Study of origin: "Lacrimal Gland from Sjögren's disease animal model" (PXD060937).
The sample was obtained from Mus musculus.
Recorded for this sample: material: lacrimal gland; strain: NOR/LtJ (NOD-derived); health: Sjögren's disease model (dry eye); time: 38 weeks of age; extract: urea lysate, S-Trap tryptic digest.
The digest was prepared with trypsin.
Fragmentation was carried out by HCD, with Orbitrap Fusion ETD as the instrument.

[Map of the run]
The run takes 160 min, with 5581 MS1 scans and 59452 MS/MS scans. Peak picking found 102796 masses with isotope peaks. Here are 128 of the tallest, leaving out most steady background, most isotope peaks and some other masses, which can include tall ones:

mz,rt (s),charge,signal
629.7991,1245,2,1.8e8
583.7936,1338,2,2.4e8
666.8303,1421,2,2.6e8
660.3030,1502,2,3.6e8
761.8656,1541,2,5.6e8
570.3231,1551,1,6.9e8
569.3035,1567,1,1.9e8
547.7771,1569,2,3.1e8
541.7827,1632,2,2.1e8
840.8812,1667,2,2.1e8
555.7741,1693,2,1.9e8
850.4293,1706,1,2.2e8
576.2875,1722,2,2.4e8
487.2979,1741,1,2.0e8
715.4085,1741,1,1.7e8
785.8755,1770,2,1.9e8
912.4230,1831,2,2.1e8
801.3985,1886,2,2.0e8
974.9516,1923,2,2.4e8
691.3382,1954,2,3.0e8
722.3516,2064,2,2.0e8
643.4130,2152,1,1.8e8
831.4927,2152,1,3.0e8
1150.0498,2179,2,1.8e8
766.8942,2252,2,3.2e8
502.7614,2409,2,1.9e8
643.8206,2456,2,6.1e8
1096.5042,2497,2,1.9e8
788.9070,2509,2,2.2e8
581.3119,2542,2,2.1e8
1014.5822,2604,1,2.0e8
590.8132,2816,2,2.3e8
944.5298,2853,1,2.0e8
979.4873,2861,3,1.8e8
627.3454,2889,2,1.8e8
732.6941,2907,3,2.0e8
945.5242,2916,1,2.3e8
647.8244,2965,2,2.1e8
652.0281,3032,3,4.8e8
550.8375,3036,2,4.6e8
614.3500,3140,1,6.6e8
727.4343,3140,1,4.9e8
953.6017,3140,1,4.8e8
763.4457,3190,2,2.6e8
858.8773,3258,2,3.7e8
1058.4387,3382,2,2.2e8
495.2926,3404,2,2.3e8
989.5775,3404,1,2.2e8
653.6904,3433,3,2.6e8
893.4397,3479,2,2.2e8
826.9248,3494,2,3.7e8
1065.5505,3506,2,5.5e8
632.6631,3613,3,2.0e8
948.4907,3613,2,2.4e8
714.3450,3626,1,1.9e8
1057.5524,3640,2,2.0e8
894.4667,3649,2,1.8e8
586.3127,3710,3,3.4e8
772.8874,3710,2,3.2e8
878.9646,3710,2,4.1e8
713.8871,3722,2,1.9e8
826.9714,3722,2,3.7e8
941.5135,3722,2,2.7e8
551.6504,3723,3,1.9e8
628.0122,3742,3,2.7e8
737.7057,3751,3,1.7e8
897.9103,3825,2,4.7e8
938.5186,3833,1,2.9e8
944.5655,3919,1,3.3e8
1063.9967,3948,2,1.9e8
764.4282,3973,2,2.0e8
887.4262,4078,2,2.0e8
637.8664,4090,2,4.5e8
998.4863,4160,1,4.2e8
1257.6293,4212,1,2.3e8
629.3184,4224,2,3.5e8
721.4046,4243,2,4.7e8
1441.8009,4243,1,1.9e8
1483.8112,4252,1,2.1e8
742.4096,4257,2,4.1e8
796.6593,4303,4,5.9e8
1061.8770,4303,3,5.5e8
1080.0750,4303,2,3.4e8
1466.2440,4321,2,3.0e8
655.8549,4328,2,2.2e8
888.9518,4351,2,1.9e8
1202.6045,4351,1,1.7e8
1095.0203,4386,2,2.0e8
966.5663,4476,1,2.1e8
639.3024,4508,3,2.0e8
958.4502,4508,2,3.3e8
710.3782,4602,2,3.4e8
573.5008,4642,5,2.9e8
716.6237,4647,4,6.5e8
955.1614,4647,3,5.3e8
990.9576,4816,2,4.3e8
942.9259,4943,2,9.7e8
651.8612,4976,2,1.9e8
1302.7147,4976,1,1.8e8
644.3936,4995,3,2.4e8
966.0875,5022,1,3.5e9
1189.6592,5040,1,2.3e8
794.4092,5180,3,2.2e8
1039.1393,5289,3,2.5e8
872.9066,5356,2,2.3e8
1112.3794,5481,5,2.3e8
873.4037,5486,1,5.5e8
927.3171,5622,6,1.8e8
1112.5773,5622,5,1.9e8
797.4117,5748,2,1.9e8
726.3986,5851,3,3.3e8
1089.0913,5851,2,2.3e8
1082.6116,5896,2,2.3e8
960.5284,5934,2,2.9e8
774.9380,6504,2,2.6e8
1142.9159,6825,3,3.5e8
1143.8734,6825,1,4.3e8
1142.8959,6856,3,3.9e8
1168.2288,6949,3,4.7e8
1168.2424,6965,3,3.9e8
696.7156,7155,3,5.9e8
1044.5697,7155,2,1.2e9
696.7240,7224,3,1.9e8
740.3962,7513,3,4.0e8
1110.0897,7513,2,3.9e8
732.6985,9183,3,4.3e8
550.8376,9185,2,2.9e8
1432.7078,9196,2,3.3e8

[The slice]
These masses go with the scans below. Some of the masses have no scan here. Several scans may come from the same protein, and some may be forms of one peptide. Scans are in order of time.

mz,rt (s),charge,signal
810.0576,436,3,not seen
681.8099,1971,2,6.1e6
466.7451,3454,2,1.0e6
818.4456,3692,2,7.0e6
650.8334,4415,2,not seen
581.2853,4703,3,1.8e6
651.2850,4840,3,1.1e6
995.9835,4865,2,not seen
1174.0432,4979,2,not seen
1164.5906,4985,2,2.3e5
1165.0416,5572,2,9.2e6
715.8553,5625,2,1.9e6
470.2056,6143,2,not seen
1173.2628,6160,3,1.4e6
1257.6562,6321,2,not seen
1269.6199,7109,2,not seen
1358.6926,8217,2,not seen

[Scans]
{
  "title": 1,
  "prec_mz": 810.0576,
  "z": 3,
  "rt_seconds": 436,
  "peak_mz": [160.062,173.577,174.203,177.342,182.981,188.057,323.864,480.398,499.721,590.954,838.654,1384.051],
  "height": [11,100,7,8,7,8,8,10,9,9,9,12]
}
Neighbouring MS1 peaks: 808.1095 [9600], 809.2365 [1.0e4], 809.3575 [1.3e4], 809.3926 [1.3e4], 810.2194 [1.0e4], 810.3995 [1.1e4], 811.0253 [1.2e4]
Sequences that fit:
  VRPEEEEEQQEPLMEMRLR | 40%
  anything else | 60%
Protein: GPI ethanolamine phosphate transferase 3, catalytic subunit (Pigo, Q5DU55), if the peptide is right
Fragment annotation: 499.72 is b8^2

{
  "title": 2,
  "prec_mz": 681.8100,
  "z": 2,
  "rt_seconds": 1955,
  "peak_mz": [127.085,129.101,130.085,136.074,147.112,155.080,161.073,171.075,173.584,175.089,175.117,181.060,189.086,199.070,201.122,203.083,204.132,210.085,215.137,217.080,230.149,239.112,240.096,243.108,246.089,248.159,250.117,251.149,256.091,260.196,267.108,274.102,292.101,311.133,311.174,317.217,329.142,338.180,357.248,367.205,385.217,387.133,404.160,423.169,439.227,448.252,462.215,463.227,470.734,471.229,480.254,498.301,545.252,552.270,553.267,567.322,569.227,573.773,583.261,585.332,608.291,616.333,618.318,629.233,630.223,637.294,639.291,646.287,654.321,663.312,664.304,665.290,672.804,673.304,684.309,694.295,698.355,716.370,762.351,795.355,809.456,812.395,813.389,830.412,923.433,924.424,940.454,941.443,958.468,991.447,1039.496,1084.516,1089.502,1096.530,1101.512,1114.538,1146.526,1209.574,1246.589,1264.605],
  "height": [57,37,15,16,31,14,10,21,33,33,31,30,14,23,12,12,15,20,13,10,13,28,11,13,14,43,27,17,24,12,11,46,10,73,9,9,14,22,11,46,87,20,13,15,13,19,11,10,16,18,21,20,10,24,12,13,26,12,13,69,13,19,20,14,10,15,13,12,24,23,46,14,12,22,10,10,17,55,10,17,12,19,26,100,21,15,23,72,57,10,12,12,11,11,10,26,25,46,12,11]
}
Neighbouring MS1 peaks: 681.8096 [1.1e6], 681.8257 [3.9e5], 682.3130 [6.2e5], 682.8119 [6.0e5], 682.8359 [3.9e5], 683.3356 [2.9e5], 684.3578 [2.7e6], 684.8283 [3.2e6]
Sequences that fit:
  ESGMQNMSIHTK | 99%
Protein: Keratin, type II cytoskeletal 8 (Krt8, P11679) (or a close relative)
Fragment annotation: 830.41 is y7, 385.22 is y3, 941.44 is y8-NH3, 585.33 is y5, 958.47 is y8, 716.37 is y6, 274.10 is b3, 367.21 is y3-H2O, 248.16 is y2, 129.10 is y1-H2O, 147.11 is y1, 239.11 is internal-HT, 813.39 is y7-NH3, 1146.53 is y10, 256.09 is b3-H2O, 199.07 is b2-H2O, 940.45 is y8-H2O, 338.18 is internal-SIH, 498.30 is y4, 387.13 is b4-H2O, 812.40 is y7-H2O, 471.23 is y8-NH3^2, 251.15 is internal-IH, 698.36 is y6-H2O, 470.73 is y8-H2O^2, 130.09 is y1-NH3, 246.09 is internal-NM, 629.23 is b6-H2O, 189.09 is a2, 439.23 is internal-SIHT, 567.32 is y5-H2O, 404.16 is internal-SGMQ, 243.11 is internal-QN, 230.15 is y2-H2O, 672.80 is p-H2O^2, 573.77 is y10^2, 201.12 is internal-SI, 1089.50 is y9, 217.08 is b2, 545.25 is y9^2

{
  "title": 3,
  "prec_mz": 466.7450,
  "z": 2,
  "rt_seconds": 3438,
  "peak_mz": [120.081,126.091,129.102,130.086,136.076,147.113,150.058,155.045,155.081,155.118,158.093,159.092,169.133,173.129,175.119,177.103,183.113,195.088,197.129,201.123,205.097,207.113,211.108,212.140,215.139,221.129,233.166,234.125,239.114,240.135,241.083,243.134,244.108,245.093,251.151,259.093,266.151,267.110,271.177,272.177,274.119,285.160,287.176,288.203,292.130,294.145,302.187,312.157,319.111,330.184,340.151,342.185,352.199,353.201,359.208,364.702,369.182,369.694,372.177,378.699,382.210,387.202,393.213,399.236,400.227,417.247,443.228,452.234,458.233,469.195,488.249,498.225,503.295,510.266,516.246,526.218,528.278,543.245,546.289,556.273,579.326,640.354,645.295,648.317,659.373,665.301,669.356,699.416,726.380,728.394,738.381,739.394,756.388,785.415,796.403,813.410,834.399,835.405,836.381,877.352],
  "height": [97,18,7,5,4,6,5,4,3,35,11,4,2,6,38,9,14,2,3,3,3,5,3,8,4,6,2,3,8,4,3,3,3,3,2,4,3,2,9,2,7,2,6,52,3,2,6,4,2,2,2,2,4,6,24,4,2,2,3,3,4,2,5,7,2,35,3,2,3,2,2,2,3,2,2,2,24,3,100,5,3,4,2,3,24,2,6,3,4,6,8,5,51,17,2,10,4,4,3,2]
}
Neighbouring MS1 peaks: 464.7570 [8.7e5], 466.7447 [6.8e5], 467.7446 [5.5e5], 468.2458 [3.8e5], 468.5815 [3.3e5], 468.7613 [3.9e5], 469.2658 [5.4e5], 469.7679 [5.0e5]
Sequences that fit:
  GFS[-18.0106]LEELR | 85%
  anything else | 15%
Protein: Large ribosomal subunit protein eL13 (Rpl13, P47963)
Fragment annotation: 546.29 is y4, 120.08 is imm F, 288.20 is y2, 175.12 is y1, 417.25 is y3, 155.12 is internal-S[-18.0106]L-CO, 359.21 is a4, 528.28 is y4-H2O, 659.37 is y5, 183.11 is internal-S[-18.0106]L, 158.09 is y1-NH3, 271.18 is y2-NH3, 177.10 is a2, 274.12 is b3, 399.24 is y3-H2O, 728.39 is y6, 312.16 is internal-S[-18.0106]LE, 259.09 is internal-EE, 364.70 is y6^2, 215.14 is internal-LE-CO, 205.10 is b2, 241.08 is internal-EE-H2O, 372.18 is internal-LEE, 458.23 is p-NH3^2, 243.13 is internal-LE, 645.30 is b6, 488.25 is a5, 294.15 is internal-S[-18.0106]LE-H2O, 516.25 is b5, 387.20 is b4, 330.18 is internal-FS[-18.0106]L

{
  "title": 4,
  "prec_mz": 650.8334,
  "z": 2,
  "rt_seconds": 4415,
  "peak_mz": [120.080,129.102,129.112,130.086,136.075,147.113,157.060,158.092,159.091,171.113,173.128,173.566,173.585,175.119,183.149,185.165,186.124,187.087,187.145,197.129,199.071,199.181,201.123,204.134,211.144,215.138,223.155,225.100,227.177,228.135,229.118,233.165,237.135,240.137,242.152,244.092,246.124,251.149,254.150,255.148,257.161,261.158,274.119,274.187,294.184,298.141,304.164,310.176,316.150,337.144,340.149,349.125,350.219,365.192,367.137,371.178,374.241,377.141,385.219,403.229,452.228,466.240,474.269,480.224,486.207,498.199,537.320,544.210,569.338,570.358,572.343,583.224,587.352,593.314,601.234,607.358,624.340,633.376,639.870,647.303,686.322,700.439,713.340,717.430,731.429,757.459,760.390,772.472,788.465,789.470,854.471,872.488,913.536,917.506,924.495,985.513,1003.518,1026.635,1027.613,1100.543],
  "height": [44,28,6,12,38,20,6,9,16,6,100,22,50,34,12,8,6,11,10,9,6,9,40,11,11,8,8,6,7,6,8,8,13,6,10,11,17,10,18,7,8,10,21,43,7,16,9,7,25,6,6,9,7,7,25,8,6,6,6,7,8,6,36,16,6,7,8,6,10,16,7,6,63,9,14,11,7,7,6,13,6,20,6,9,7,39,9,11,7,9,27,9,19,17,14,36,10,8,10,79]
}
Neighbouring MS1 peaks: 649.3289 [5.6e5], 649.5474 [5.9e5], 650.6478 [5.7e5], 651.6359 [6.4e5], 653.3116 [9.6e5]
Sequences that fit:
  SLDMD[-18.0106]GIIAEVR | 90%
Protein: Keratin, type II cytoskeletal 8 (Krt8, P11679) (or a close relative)
Fragment annotation: 173.13 is a2, 1100.54 is y10, 587.35 is y5, 274.19 is y2, 201.12 is b2, 757.46 is y7, 474.27 is y4, 985.51 is y9, 175.12 is y1, 854.47 is y8, 316.15 is b3, 700.44 is y6, 298.14 is b3-H2O, 601.23 is b6, 569.34 is y5-H2O, 199.18 is internal-II-CO, 158.09 is y1-NH3, 257.16 is y2-NH3, 229.12 is internal-LD, 403.23 is y3, 227.18 is internal-II, 583.22 is b6-H2O, 544.21 is b5, 171.11 is internal-GI, 385.22 is y3-H2O

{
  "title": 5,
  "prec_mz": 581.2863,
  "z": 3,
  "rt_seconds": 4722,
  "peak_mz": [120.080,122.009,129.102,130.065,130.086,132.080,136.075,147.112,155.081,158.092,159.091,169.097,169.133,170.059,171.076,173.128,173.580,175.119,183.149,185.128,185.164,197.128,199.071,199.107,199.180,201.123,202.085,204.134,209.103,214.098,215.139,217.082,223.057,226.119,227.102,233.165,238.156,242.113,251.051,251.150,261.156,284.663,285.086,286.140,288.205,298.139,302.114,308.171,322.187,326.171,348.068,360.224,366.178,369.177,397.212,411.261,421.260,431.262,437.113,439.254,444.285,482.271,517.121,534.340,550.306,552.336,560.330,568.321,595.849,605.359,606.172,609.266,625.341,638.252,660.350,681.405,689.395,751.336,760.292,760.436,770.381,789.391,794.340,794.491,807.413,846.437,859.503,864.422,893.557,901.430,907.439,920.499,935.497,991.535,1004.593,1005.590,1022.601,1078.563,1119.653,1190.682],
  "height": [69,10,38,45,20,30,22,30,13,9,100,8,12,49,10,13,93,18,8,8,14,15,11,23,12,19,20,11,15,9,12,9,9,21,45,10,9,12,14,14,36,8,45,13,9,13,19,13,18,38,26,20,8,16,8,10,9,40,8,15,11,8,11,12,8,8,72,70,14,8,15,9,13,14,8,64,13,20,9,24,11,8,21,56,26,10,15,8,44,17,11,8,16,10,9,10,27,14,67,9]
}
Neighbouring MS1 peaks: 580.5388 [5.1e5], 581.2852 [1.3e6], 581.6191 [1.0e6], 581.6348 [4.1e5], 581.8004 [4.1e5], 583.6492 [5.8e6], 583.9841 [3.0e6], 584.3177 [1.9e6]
Sequences that fit:
  WDTC[+45.9877]APEVILHAVGGK | 99%
Protein: 3'(2'),5'-bisphosphate nucleotidase 1 (Bpnt1, Q9Z0S1)
Fragment annotation: 159.09 is imm W, 560.33 is y11^2, 568.32 is y6, 1119.65 is y11, 681.41 is y7, 794.49 is y8, 893.56 is y9, 431.26 is y5, 129.10 is y1-H2O, 326.17 is internal-PEV, 261.16 is y3, 147.11 is y1, 1022.60 is y10, 130.09 is y1-NH3, 360.22 is y4, 302.11 is b2, 322.19 is internal-LHA, 439.25 is internal-PEVI, 595.85 is y12^2, 689.40 is internal-PEVILH, 298.14 is internal-APE, 308.17 is internal-HAV, 204.13 is y2, 1005.59 is y10-H2O iso1, 1190.68 is y12, 1004.59 is y10-H2O, 437.11 is internal-DTC[+45.9877]A, 552.34 is internal-PEVIL, 397.21 is internal-APEV, 284.66 is y6^2

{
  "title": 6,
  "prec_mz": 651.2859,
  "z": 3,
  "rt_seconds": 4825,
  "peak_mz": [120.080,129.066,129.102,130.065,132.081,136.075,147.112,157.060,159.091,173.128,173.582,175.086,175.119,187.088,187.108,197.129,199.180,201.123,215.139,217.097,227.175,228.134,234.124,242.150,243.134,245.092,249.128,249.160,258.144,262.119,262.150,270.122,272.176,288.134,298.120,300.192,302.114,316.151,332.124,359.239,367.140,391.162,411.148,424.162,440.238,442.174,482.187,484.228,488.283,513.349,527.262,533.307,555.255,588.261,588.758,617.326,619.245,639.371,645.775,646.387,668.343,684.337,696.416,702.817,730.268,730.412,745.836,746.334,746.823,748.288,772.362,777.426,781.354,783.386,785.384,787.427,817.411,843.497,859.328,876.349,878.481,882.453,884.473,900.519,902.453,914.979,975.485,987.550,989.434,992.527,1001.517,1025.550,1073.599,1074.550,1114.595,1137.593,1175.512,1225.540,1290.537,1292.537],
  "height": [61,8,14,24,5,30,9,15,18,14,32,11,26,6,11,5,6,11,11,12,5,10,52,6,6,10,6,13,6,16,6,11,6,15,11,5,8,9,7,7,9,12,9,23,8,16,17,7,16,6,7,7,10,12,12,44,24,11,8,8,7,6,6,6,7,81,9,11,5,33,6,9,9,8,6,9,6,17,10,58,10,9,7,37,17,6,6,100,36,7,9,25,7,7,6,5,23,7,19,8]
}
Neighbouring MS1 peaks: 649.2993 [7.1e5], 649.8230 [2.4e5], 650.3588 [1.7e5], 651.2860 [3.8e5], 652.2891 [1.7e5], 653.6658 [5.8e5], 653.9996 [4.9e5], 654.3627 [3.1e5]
Sequences that fit:
  NFEASLDWLQEHAC[+45.9877]SR | 99%
Protein: Leucine--tRNA ligase, cytoplasmic (Lars1, Q8BMJ2)
Fragment annotation: 120.08 is imm F, 876.35 is y7, 234.12 is a2, 989.43 is y8, 748.29 is y6, 175.12 is y1, 619.25 is y5, 1175.51 is y9, 1290.54 is y10, 159.09 is imm W, 482.19 is y4, 262.12 is b2, 588.76 is y9^2 iso1, 588.26 is y9^2, 391.16 is b3, 746.33 is y12^2 iso1, 859.33 is y7-NH3, 245.09 is b2-NH3, 781.35 is y13^2, 316.15 is internal-SLD, 745.84 is y12^2, 411.15 is y3, 645.78 is y10^2, 730.27 is y6-H2O, 262.15 is y2

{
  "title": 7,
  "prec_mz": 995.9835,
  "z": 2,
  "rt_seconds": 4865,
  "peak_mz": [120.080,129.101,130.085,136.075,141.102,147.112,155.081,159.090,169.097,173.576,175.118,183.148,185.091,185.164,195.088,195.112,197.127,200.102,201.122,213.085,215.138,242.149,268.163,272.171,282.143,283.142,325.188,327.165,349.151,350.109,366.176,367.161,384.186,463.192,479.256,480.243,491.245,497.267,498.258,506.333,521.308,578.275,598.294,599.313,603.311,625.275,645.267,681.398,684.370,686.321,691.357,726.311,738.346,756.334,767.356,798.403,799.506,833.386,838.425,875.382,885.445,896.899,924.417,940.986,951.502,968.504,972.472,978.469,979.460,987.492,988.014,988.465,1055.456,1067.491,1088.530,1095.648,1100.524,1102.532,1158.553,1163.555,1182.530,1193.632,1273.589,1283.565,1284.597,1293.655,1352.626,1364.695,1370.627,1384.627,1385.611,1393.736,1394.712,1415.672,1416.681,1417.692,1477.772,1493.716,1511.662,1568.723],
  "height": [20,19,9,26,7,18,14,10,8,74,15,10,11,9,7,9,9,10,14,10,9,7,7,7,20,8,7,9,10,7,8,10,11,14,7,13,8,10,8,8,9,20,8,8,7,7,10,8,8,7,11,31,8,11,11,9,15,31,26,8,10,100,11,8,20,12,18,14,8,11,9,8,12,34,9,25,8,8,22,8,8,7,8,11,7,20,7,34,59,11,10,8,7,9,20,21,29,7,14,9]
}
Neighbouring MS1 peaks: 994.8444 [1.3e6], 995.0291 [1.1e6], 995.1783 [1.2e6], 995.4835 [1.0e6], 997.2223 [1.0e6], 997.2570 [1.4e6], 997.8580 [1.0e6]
Sequences that fit:
  LSLGSYPDWSSNYFQVK | 99%
Protein: FAD synthase (Flad1, Q8R123)
Fragment annotation: 1370.63 is y11, 136.08 is imm Y, 1158.55 is y9, 120.08 is imm F, 129.10 is y1-H2O, 147.11 is y1, 972.47 is y8, 201.12 is b2, 767.36 is y12^2, 159.09 is imm W, 885.45 is y7, 130.09 is y1-NH3, 798.40 is y6, 521.31 is y4, 684.37 is y5, 1273.59 is y10, 603.31 is b6-H2O, 1352.63 is y11-H2O
Probably mixed in: QATTIIADNIIFLSDQTK/2 at m/z 996.54, with 200.10 is b2, 491.25 is y4, 578.28 is y5, 691.36 is y6, 838.43 is y7, 1293.66 is y11, 1364.70 is y12

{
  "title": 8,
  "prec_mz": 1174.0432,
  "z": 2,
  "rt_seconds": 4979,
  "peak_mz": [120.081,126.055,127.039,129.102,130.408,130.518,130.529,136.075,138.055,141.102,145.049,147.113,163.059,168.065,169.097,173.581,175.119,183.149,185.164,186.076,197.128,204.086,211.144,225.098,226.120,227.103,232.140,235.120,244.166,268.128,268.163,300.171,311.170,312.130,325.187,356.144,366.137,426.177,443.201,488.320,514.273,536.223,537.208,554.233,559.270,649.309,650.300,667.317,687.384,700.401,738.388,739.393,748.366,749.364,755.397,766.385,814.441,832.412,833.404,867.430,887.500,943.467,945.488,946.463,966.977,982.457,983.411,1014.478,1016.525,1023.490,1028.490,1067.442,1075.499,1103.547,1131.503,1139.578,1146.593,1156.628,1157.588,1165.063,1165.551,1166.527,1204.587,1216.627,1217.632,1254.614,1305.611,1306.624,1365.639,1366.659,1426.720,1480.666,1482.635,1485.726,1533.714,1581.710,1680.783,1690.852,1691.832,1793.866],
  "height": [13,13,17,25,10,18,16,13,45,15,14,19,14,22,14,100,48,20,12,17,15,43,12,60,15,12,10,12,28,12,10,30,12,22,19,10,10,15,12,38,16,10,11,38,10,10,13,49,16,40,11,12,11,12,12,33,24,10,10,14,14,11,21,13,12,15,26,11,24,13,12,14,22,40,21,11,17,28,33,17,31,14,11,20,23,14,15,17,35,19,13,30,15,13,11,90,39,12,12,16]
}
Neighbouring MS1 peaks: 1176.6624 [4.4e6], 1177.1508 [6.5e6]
Sequences that fit:
  SHSNQLVTDC[+45.9877]ISAMNPDTVLR | 99%
Protein: 3'(2'),5'-bisphosphate nucleotidase 1 (Bpnt1, Q9Z0S1)
Fragment annotation: 1581.71 is y14, 225.10 is b2, 667.32 is b6, 175.12 is y1, 700.40 is y6, 1103.55 is y10, 1680.78 is y15, 488.32 is y4, 554.23 is b5, 1365.64 is y12, 766.39 is b7, 1165.55 is p-NH3^2, 1480.67 is y13, 1016.53 is y9, 814.44 is y7, 1217.63 is y11 iso1, 312.13 is b3, 945.49 is y8, 1216.63 is y11, 1165.06 is p-H2O^2, 1793.87 is y16, 982.46 is b9, 426.18 is b4, 867.43 is b8, 650.30 is b6-NH3, 749.36 is b7-NH3, 748.37 is b7-H2O, 537.21 is b5-NH3, 738.39 is a7, 649.31 is b6-H2O, 536.22 is b5-H2O

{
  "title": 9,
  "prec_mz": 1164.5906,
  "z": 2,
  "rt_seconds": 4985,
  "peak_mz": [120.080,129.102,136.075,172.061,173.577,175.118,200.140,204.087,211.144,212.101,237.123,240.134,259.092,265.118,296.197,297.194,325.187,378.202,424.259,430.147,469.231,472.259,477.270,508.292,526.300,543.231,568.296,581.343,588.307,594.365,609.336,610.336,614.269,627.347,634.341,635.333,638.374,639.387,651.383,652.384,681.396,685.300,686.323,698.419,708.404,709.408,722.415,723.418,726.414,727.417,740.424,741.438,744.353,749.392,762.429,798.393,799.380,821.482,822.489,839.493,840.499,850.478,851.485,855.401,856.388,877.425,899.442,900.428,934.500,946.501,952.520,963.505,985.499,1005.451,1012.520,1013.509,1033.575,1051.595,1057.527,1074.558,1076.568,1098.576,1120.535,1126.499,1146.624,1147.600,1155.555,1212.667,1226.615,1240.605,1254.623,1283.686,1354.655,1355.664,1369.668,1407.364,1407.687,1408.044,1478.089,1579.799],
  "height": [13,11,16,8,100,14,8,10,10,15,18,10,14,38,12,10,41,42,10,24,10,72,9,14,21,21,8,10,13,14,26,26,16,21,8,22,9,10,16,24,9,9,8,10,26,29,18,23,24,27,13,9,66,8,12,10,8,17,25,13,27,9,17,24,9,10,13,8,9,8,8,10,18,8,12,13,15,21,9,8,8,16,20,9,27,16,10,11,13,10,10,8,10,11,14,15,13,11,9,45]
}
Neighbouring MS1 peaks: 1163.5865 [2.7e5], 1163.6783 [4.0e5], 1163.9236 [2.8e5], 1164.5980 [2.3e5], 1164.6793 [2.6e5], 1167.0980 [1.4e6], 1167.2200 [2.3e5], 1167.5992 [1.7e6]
Sequences that fit:
  TYLVSGQPLEEVITYYPPMK | 99%
Protein: Prostaglandin E synthase 2 (Ptges2, Q8BWM0)
Fragment annotation: 472.26 is y4, 1579.80 is y13, 378.20 is b3, 265.12 is b2, 635.33 is y5, 237.12 is a2, 136.08 is imm Y, 1369.67 is y11, 899.44 is y7, 1012.52 is y8, 129.10 is y1-H2O, 1240.61 is y10, 798.39 is y6, 477.27 is b4, 749.39 is b7

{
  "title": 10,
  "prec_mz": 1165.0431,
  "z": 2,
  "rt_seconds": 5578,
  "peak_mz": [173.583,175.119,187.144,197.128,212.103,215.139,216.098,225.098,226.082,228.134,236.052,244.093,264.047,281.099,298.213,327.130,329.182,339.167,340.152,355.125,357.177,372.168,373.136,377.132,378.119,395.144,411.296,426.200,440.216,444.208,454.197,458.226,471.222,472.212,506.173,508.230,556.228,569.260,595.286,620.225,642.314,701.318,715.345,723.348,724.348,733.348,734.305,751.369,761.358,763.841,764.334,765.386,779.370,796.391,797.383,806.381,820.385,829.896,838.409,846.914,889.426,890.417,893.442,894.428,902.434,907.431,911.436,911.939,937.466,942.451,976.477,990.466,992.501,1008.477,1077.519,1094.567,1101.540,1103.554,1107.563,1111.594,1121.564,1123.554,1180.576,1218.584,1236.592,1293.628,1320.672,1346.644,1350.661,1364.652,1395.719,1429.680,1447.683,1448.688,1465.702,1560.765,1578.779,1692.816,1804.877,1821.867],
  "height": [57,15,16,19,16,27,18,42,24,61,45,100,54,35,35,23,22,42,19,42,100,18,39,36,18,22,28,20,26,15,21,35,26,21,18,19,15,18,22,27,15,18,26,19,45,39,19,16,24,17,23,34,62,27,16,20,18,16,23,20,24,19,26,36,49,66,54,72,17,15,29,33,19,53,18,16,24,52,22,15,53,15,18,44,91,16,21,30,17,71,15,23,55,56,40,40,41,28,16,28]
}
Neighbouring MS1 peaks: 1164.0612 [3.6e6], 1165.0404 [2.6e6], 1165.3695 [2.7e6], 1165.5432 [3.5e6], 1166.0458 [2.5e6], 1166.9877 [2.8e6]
Sequences that fit:
  EENVGLHQTLDQTLNELNC[+45.9877]I | 95%
Protein: Tropomyosin alpha-4 chain (Tpm4, Q6IRU2)
Fragment annotation: 244.09 is internal-EN, 357.18 is internal-LDQ, 1236.59 is b11, 911.94 is b16^2 iso1, 1364.65 is b12, 907.43 is b8, 779.37 is b7, 228.13 is internal-LN, 1448.69 is b13-NH3, 1447.68 is b13-H2O, 264.05 is internal-NC[+45.9877], 911.44 is b16^2, 1008.48 is b9, 1121.56 is b10, 1103.55 is b10-H2O, 902.43 is b16-H2O^2, 236.05 is internal-NC[+45.9877]-CO, 724.35 is b13-H2O^2, 1218.58 is b11-H2O, 355.13 is b3-H2O, 1578.78 is b14, 1560.77 is b14-H2O, 1465.70 is b13, 373.14 is b3, 733.35 is b13^2, 377.13 is y3-H2O, 458.23 is internal-QTLD, 281.10 is y2, 990.47 is b9-H2O, 1346.64 is b12-H2O, 1692.82 is b15, 1821.87 is b16, 215.14 is internal-TL, 471.22 is internal-NELN, 761.36 is b7-H2O, 226.08 is internal-EN-H2O, 889.43 is b8-H2O, 838.41 is b15-NH3^2, 329.18 is internal-TLN, 395.14 is y3, 454.20 is b4-H2O, 472.21 is b4, 846.91 is b15^2, 508.23 is y4, 197.13 is internal-TL-H2O, 506.17 is internal-ELNC[+45.9877], 216.10 is internal-EN-CO, 378.12 is y3-NH3, 187.14 is internal-TL-CO, 642.31 is b6, 444.21 is a4

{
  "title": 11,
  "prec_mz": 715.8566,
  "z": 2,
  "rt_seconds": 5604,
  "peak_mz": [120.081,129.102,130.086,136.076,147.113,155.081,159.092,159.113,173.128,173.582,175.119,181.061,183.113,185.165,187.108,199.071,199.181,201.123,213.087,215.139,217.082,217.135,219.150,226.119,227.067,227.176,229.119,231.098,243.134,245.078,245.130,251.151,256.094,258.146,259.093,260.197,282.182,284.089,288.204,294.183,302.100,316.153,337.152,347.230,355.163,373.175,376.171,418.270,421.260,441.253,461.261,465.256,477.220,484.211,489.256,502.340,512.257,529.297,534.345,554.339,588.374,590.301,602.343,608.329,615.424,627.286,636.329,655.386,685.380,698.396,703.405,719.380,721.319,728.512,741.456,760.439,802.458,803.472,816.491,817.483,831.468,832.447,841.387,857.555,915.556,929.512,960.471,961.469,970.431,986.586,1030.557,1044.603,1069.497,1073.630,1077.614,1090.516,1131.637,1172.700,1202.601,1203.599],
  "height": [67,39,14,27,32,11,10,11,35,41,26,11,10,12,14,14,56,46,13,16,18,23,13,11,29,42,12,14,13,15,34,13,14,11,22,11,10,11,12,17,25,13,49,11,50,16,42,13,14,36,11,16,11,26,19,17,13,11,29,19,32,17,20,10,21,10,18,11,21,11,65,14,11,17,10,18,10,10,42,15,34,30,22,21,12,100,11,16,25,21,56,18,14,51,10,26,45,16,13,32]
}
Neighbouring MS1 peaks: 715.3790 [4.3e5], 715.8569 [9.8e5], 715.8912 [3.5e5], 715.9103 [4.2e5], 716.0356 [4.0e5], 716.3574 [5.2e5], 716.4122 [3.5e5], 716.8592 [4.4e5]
Sequences that fit:
  EDGVTPFMIFFK | 99%
Protein: Translationally-controlled tumor protein (Tpt1, P63028)
Fragment annotation: 929.51 is y7, 120.08 is imm F, 1030.56 is y8, 376.17 is internal-PFM, 129.10 is y1-H2O, 441.25 is y3, 147.11 is y1, 832.45 is y6, 227.07 is b2-H2O, 484.21 is b5-H2O, 302.10 is b3, 685.38 is y5, 554.34 is y4, 489.26 is internal-PFMI, 217.08 is a2, 636.33 is internal-PFMIF, 294.18 is y2, 373.18 is internal-DGVT, 465.26 is y7^2, 245.08 is b2, 130.09 is y1-NH3, 258.15 is internal-GVT, 284.09 is b3-H2O, 477.22 is internal-TPFM

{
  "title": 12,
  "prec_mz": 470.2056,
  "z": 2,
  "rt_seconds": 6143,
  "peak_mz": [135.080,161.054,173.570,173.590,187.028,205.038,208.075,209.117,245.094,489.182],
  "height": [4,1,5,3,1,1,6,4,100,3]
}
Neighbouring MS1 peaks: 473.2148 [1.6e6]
Sequences that fit: no confident match

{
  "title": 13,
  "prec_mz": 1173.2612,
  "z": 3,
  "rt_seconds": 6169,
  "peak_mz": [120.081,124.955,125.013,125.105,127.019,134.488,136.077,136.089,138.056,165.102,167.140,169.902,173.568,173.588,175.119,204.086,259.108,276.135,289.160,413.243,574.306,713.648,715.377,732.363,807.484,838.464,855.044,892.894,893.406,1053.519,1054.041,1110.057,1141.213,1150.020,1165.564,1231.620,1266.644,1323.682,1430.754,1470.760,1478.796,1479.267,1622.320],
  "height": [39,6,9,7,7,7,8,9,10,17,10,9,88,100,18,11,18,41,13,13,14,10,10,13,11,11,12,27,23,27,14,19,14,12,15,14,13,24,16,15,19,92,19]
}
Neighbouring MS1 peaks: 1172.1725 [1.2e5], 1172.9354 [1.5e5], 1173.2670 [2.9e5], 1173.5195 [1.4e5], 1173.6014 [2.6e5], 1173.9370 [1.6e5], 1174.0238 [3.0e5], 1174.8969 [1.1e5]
Sequences that fit:
  FQLGDPTLNALEIWGAEYQESN[+0.9840]ALLLRPSDR | 60%
  FQLGDPTLNALEIWGAEYQ[+0.9840]ESNALLLRPSDR | 25%
  anything else | 15%
The site of the modification is ambiguous.
Protein: Phosphoribosylformylglycinamidine synthase (Pfas, Q5SUR0)
Fragment annotation under the best match: 1479.27 is y26^2, 276.14 is b2, 120.08 is imm F, 1053.52 is y18^2, 1323.68 is y23^2, 1110.06 is y19^2, 259.11 is b2-NH3, 175.12 is y1, 1430.75 is y25^2, 1165.56 is y20-H2O^2, 1470.76 is y26-NH3^2, 1266.64 is y22^2, 413.24 is internal-N[+0.9840]ALL, 136.08 is imm Y

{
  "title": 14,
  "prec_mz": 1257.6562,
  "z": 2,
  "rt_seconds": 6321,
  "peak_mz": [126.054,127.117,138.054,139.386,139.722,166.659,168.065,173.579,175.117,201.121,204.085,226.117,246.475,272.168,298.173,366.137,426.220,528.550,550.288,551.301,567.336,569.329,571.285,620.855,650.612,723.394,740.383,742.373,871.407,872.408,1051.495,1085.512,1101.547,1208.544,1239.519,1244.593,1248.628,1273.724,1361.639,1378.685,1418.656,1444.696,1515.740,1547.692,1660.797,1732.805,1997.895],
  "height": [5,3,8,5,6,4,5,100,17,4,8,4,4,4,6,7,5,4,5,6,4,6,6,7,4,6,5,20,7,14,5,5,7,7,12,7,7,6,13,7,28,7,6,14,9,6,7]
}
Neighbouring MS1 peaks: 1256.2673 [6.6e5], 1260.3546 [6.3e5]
Sequences that fit:
  LSPSLLATALEGPYPVEEIC[+45.9877]LPR | 90%
Protein: Protein scribble homolog (Scrib, Q80U72)
Fragment annotation: 1418.66 is y12, 175.12 is y1, 1547.69 is y13, 1361.64 is y11, 1660.80 is y14, 1248.63 is p-H2O^2, 1101.55 is y9, 298.17 is b3, 272.17 is y2, 201.12 is b2

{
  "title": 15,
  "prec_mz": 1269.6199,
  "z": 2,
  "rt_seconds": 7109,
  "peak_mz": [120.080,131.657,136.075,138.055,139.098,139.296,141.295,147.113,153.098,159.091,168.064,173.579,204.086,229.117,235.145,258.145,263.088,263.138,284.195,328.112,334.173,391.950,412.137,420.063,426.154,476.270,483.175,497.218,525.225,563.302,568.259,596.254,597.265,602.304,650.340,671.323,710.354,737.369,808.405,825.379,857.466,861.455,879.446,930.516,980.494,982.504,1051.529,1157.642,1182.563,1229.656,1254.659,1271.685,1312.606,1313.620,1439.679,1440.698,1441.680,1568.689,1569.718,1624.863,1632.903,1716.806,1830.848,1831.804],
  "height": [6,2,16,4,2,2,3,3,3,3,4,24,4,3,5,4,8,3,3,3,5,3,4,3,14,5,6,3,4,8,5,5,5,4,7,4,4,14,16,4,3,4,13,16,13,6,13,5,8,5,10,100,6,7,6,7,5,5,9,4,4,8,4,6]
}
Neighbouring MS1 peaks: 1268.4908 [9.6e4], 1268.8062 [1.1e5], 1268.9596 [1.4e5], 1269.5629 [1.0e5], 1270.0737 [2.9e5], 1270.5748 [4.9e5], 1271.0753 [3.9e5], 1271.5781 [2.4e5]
Sequences that fit: none found
Some peaks fit a peptide that may have been co-isolated: LC[+45.9877]YVALDFEQEMATAASSSSLEK/2 at m/z 1270.07, with 147.11 is y1, 263.09 is b2, 426.15 is b3, 476.27 is y4, 563.30 is y5, 596.25 is b5, 650.34 is y6, 737.37 is y7, 808.41 is y8, 879.45 is y9, 980.49 is y10, 1051.53 is y11, 1182.56 is y12

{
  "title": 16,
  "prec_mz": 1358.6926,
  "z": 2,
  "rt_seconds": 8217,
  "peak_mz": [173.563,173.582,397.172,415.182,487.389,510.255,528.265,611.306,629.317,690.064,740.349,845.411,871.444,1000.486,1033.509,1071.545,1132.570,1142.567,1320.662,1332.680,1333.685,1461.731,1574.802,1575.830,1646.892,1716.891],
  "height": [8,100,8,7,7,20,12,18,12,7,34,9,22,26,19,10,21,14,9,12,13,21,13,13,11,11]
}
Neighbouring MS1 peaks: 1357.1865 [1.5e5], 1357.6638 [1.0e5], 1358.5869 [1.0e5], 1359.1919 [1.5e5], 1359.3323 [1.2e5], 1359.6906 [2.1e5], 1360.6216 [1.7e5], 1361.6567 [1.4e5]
Sequences that fit:
  [+42.0106]-AAETLTELEAAIETVVSTFFTFAGR | 90%
Protein: Protein S100-A13 (S100a13, P97352)
Fragment annotation: 740.35 is b7-H2O, 1000.49 is b9, 871.44 is b8, 1132.57 is y10, 1461.73 is y13, 510.26 is b5-H2O, 1033.51 is y9, 611.31 is b6-H2O, 1142.57 is b11, 1333.69 is y12 iso1, 1574.80 is y14, 1332.68 is y12, 528.27 is b5, 629.32 is b6, 1716.89 is y16, 397.17 is b4-H2O, 415.18 is b4

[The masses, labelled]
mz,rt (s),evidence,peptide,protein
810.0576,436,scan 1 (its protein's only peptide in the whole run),VRPEEEEEQQEPLMEMRLR (only a guess),"Pigo, if the peptide is right (rests on one peptide)"
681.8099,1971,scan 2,ESGMQNMSIHTK,Krt8 (or a close relative)
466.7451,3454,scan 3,GFS[-18.0106]LEELR,Rpl13
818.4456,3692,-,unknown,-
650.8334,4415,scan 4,SLDMD[-18.0106]GIIAEVR,Krt8 (or a close relative)
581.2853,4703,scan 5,WDTC[+45.9877]APEVILHAVGGK,Bpnt1
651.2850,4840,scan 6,NFEASLDWLQEHAC[+45.9877]SR,Lars1
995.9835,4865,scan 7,LSLGSYPDWSSNYFQVK,Flad1
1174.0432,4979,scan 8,SHSNQLVTDC[+45.9877]ISAMNPDTVLR,Bpnt1
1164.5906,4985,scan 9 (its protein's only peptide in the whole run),TYLVSGQPLEEVITYYPPMK,Ptges2 (rests on one peptide)
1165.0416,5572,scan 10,EENVGLHQTLDQTLNELNC[+45.9877]I,Tpm4
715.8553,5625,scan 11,EDGVTPFMIFFK,Tpt1
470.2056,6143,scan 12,unknown,-
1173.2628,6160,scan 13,FQLGDPTLNALEIWGAEYQESN[+0.9840]ALLLRPSDR (site uncertain),Pfas
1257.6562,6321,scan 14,LSPSLLATALEGPYPVEEIC[+45.9877]LPR,Scrib
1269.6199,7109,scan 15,unknown,-
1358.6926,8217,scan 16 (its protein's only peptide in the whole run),[+42.0106]-AAETLTELEAAIETVVSTFFTFAGR,S100a13 (rests on one peptide)

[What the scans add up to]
- Scans 2 and 4: 2 peptides of Keratin, type II cytoskeletal 8 (Krt8, P11679). These scans cover residues 259-270 and 409-420 of its 490 residues.
- Scans 5 and 8: 2 peptides of 3'(2'),5'-bisphosphate nucleotidase 1 (Bpnt1, Q9Z0S1). These scans cover residues 197-217 and 246-261 of its 308 residues.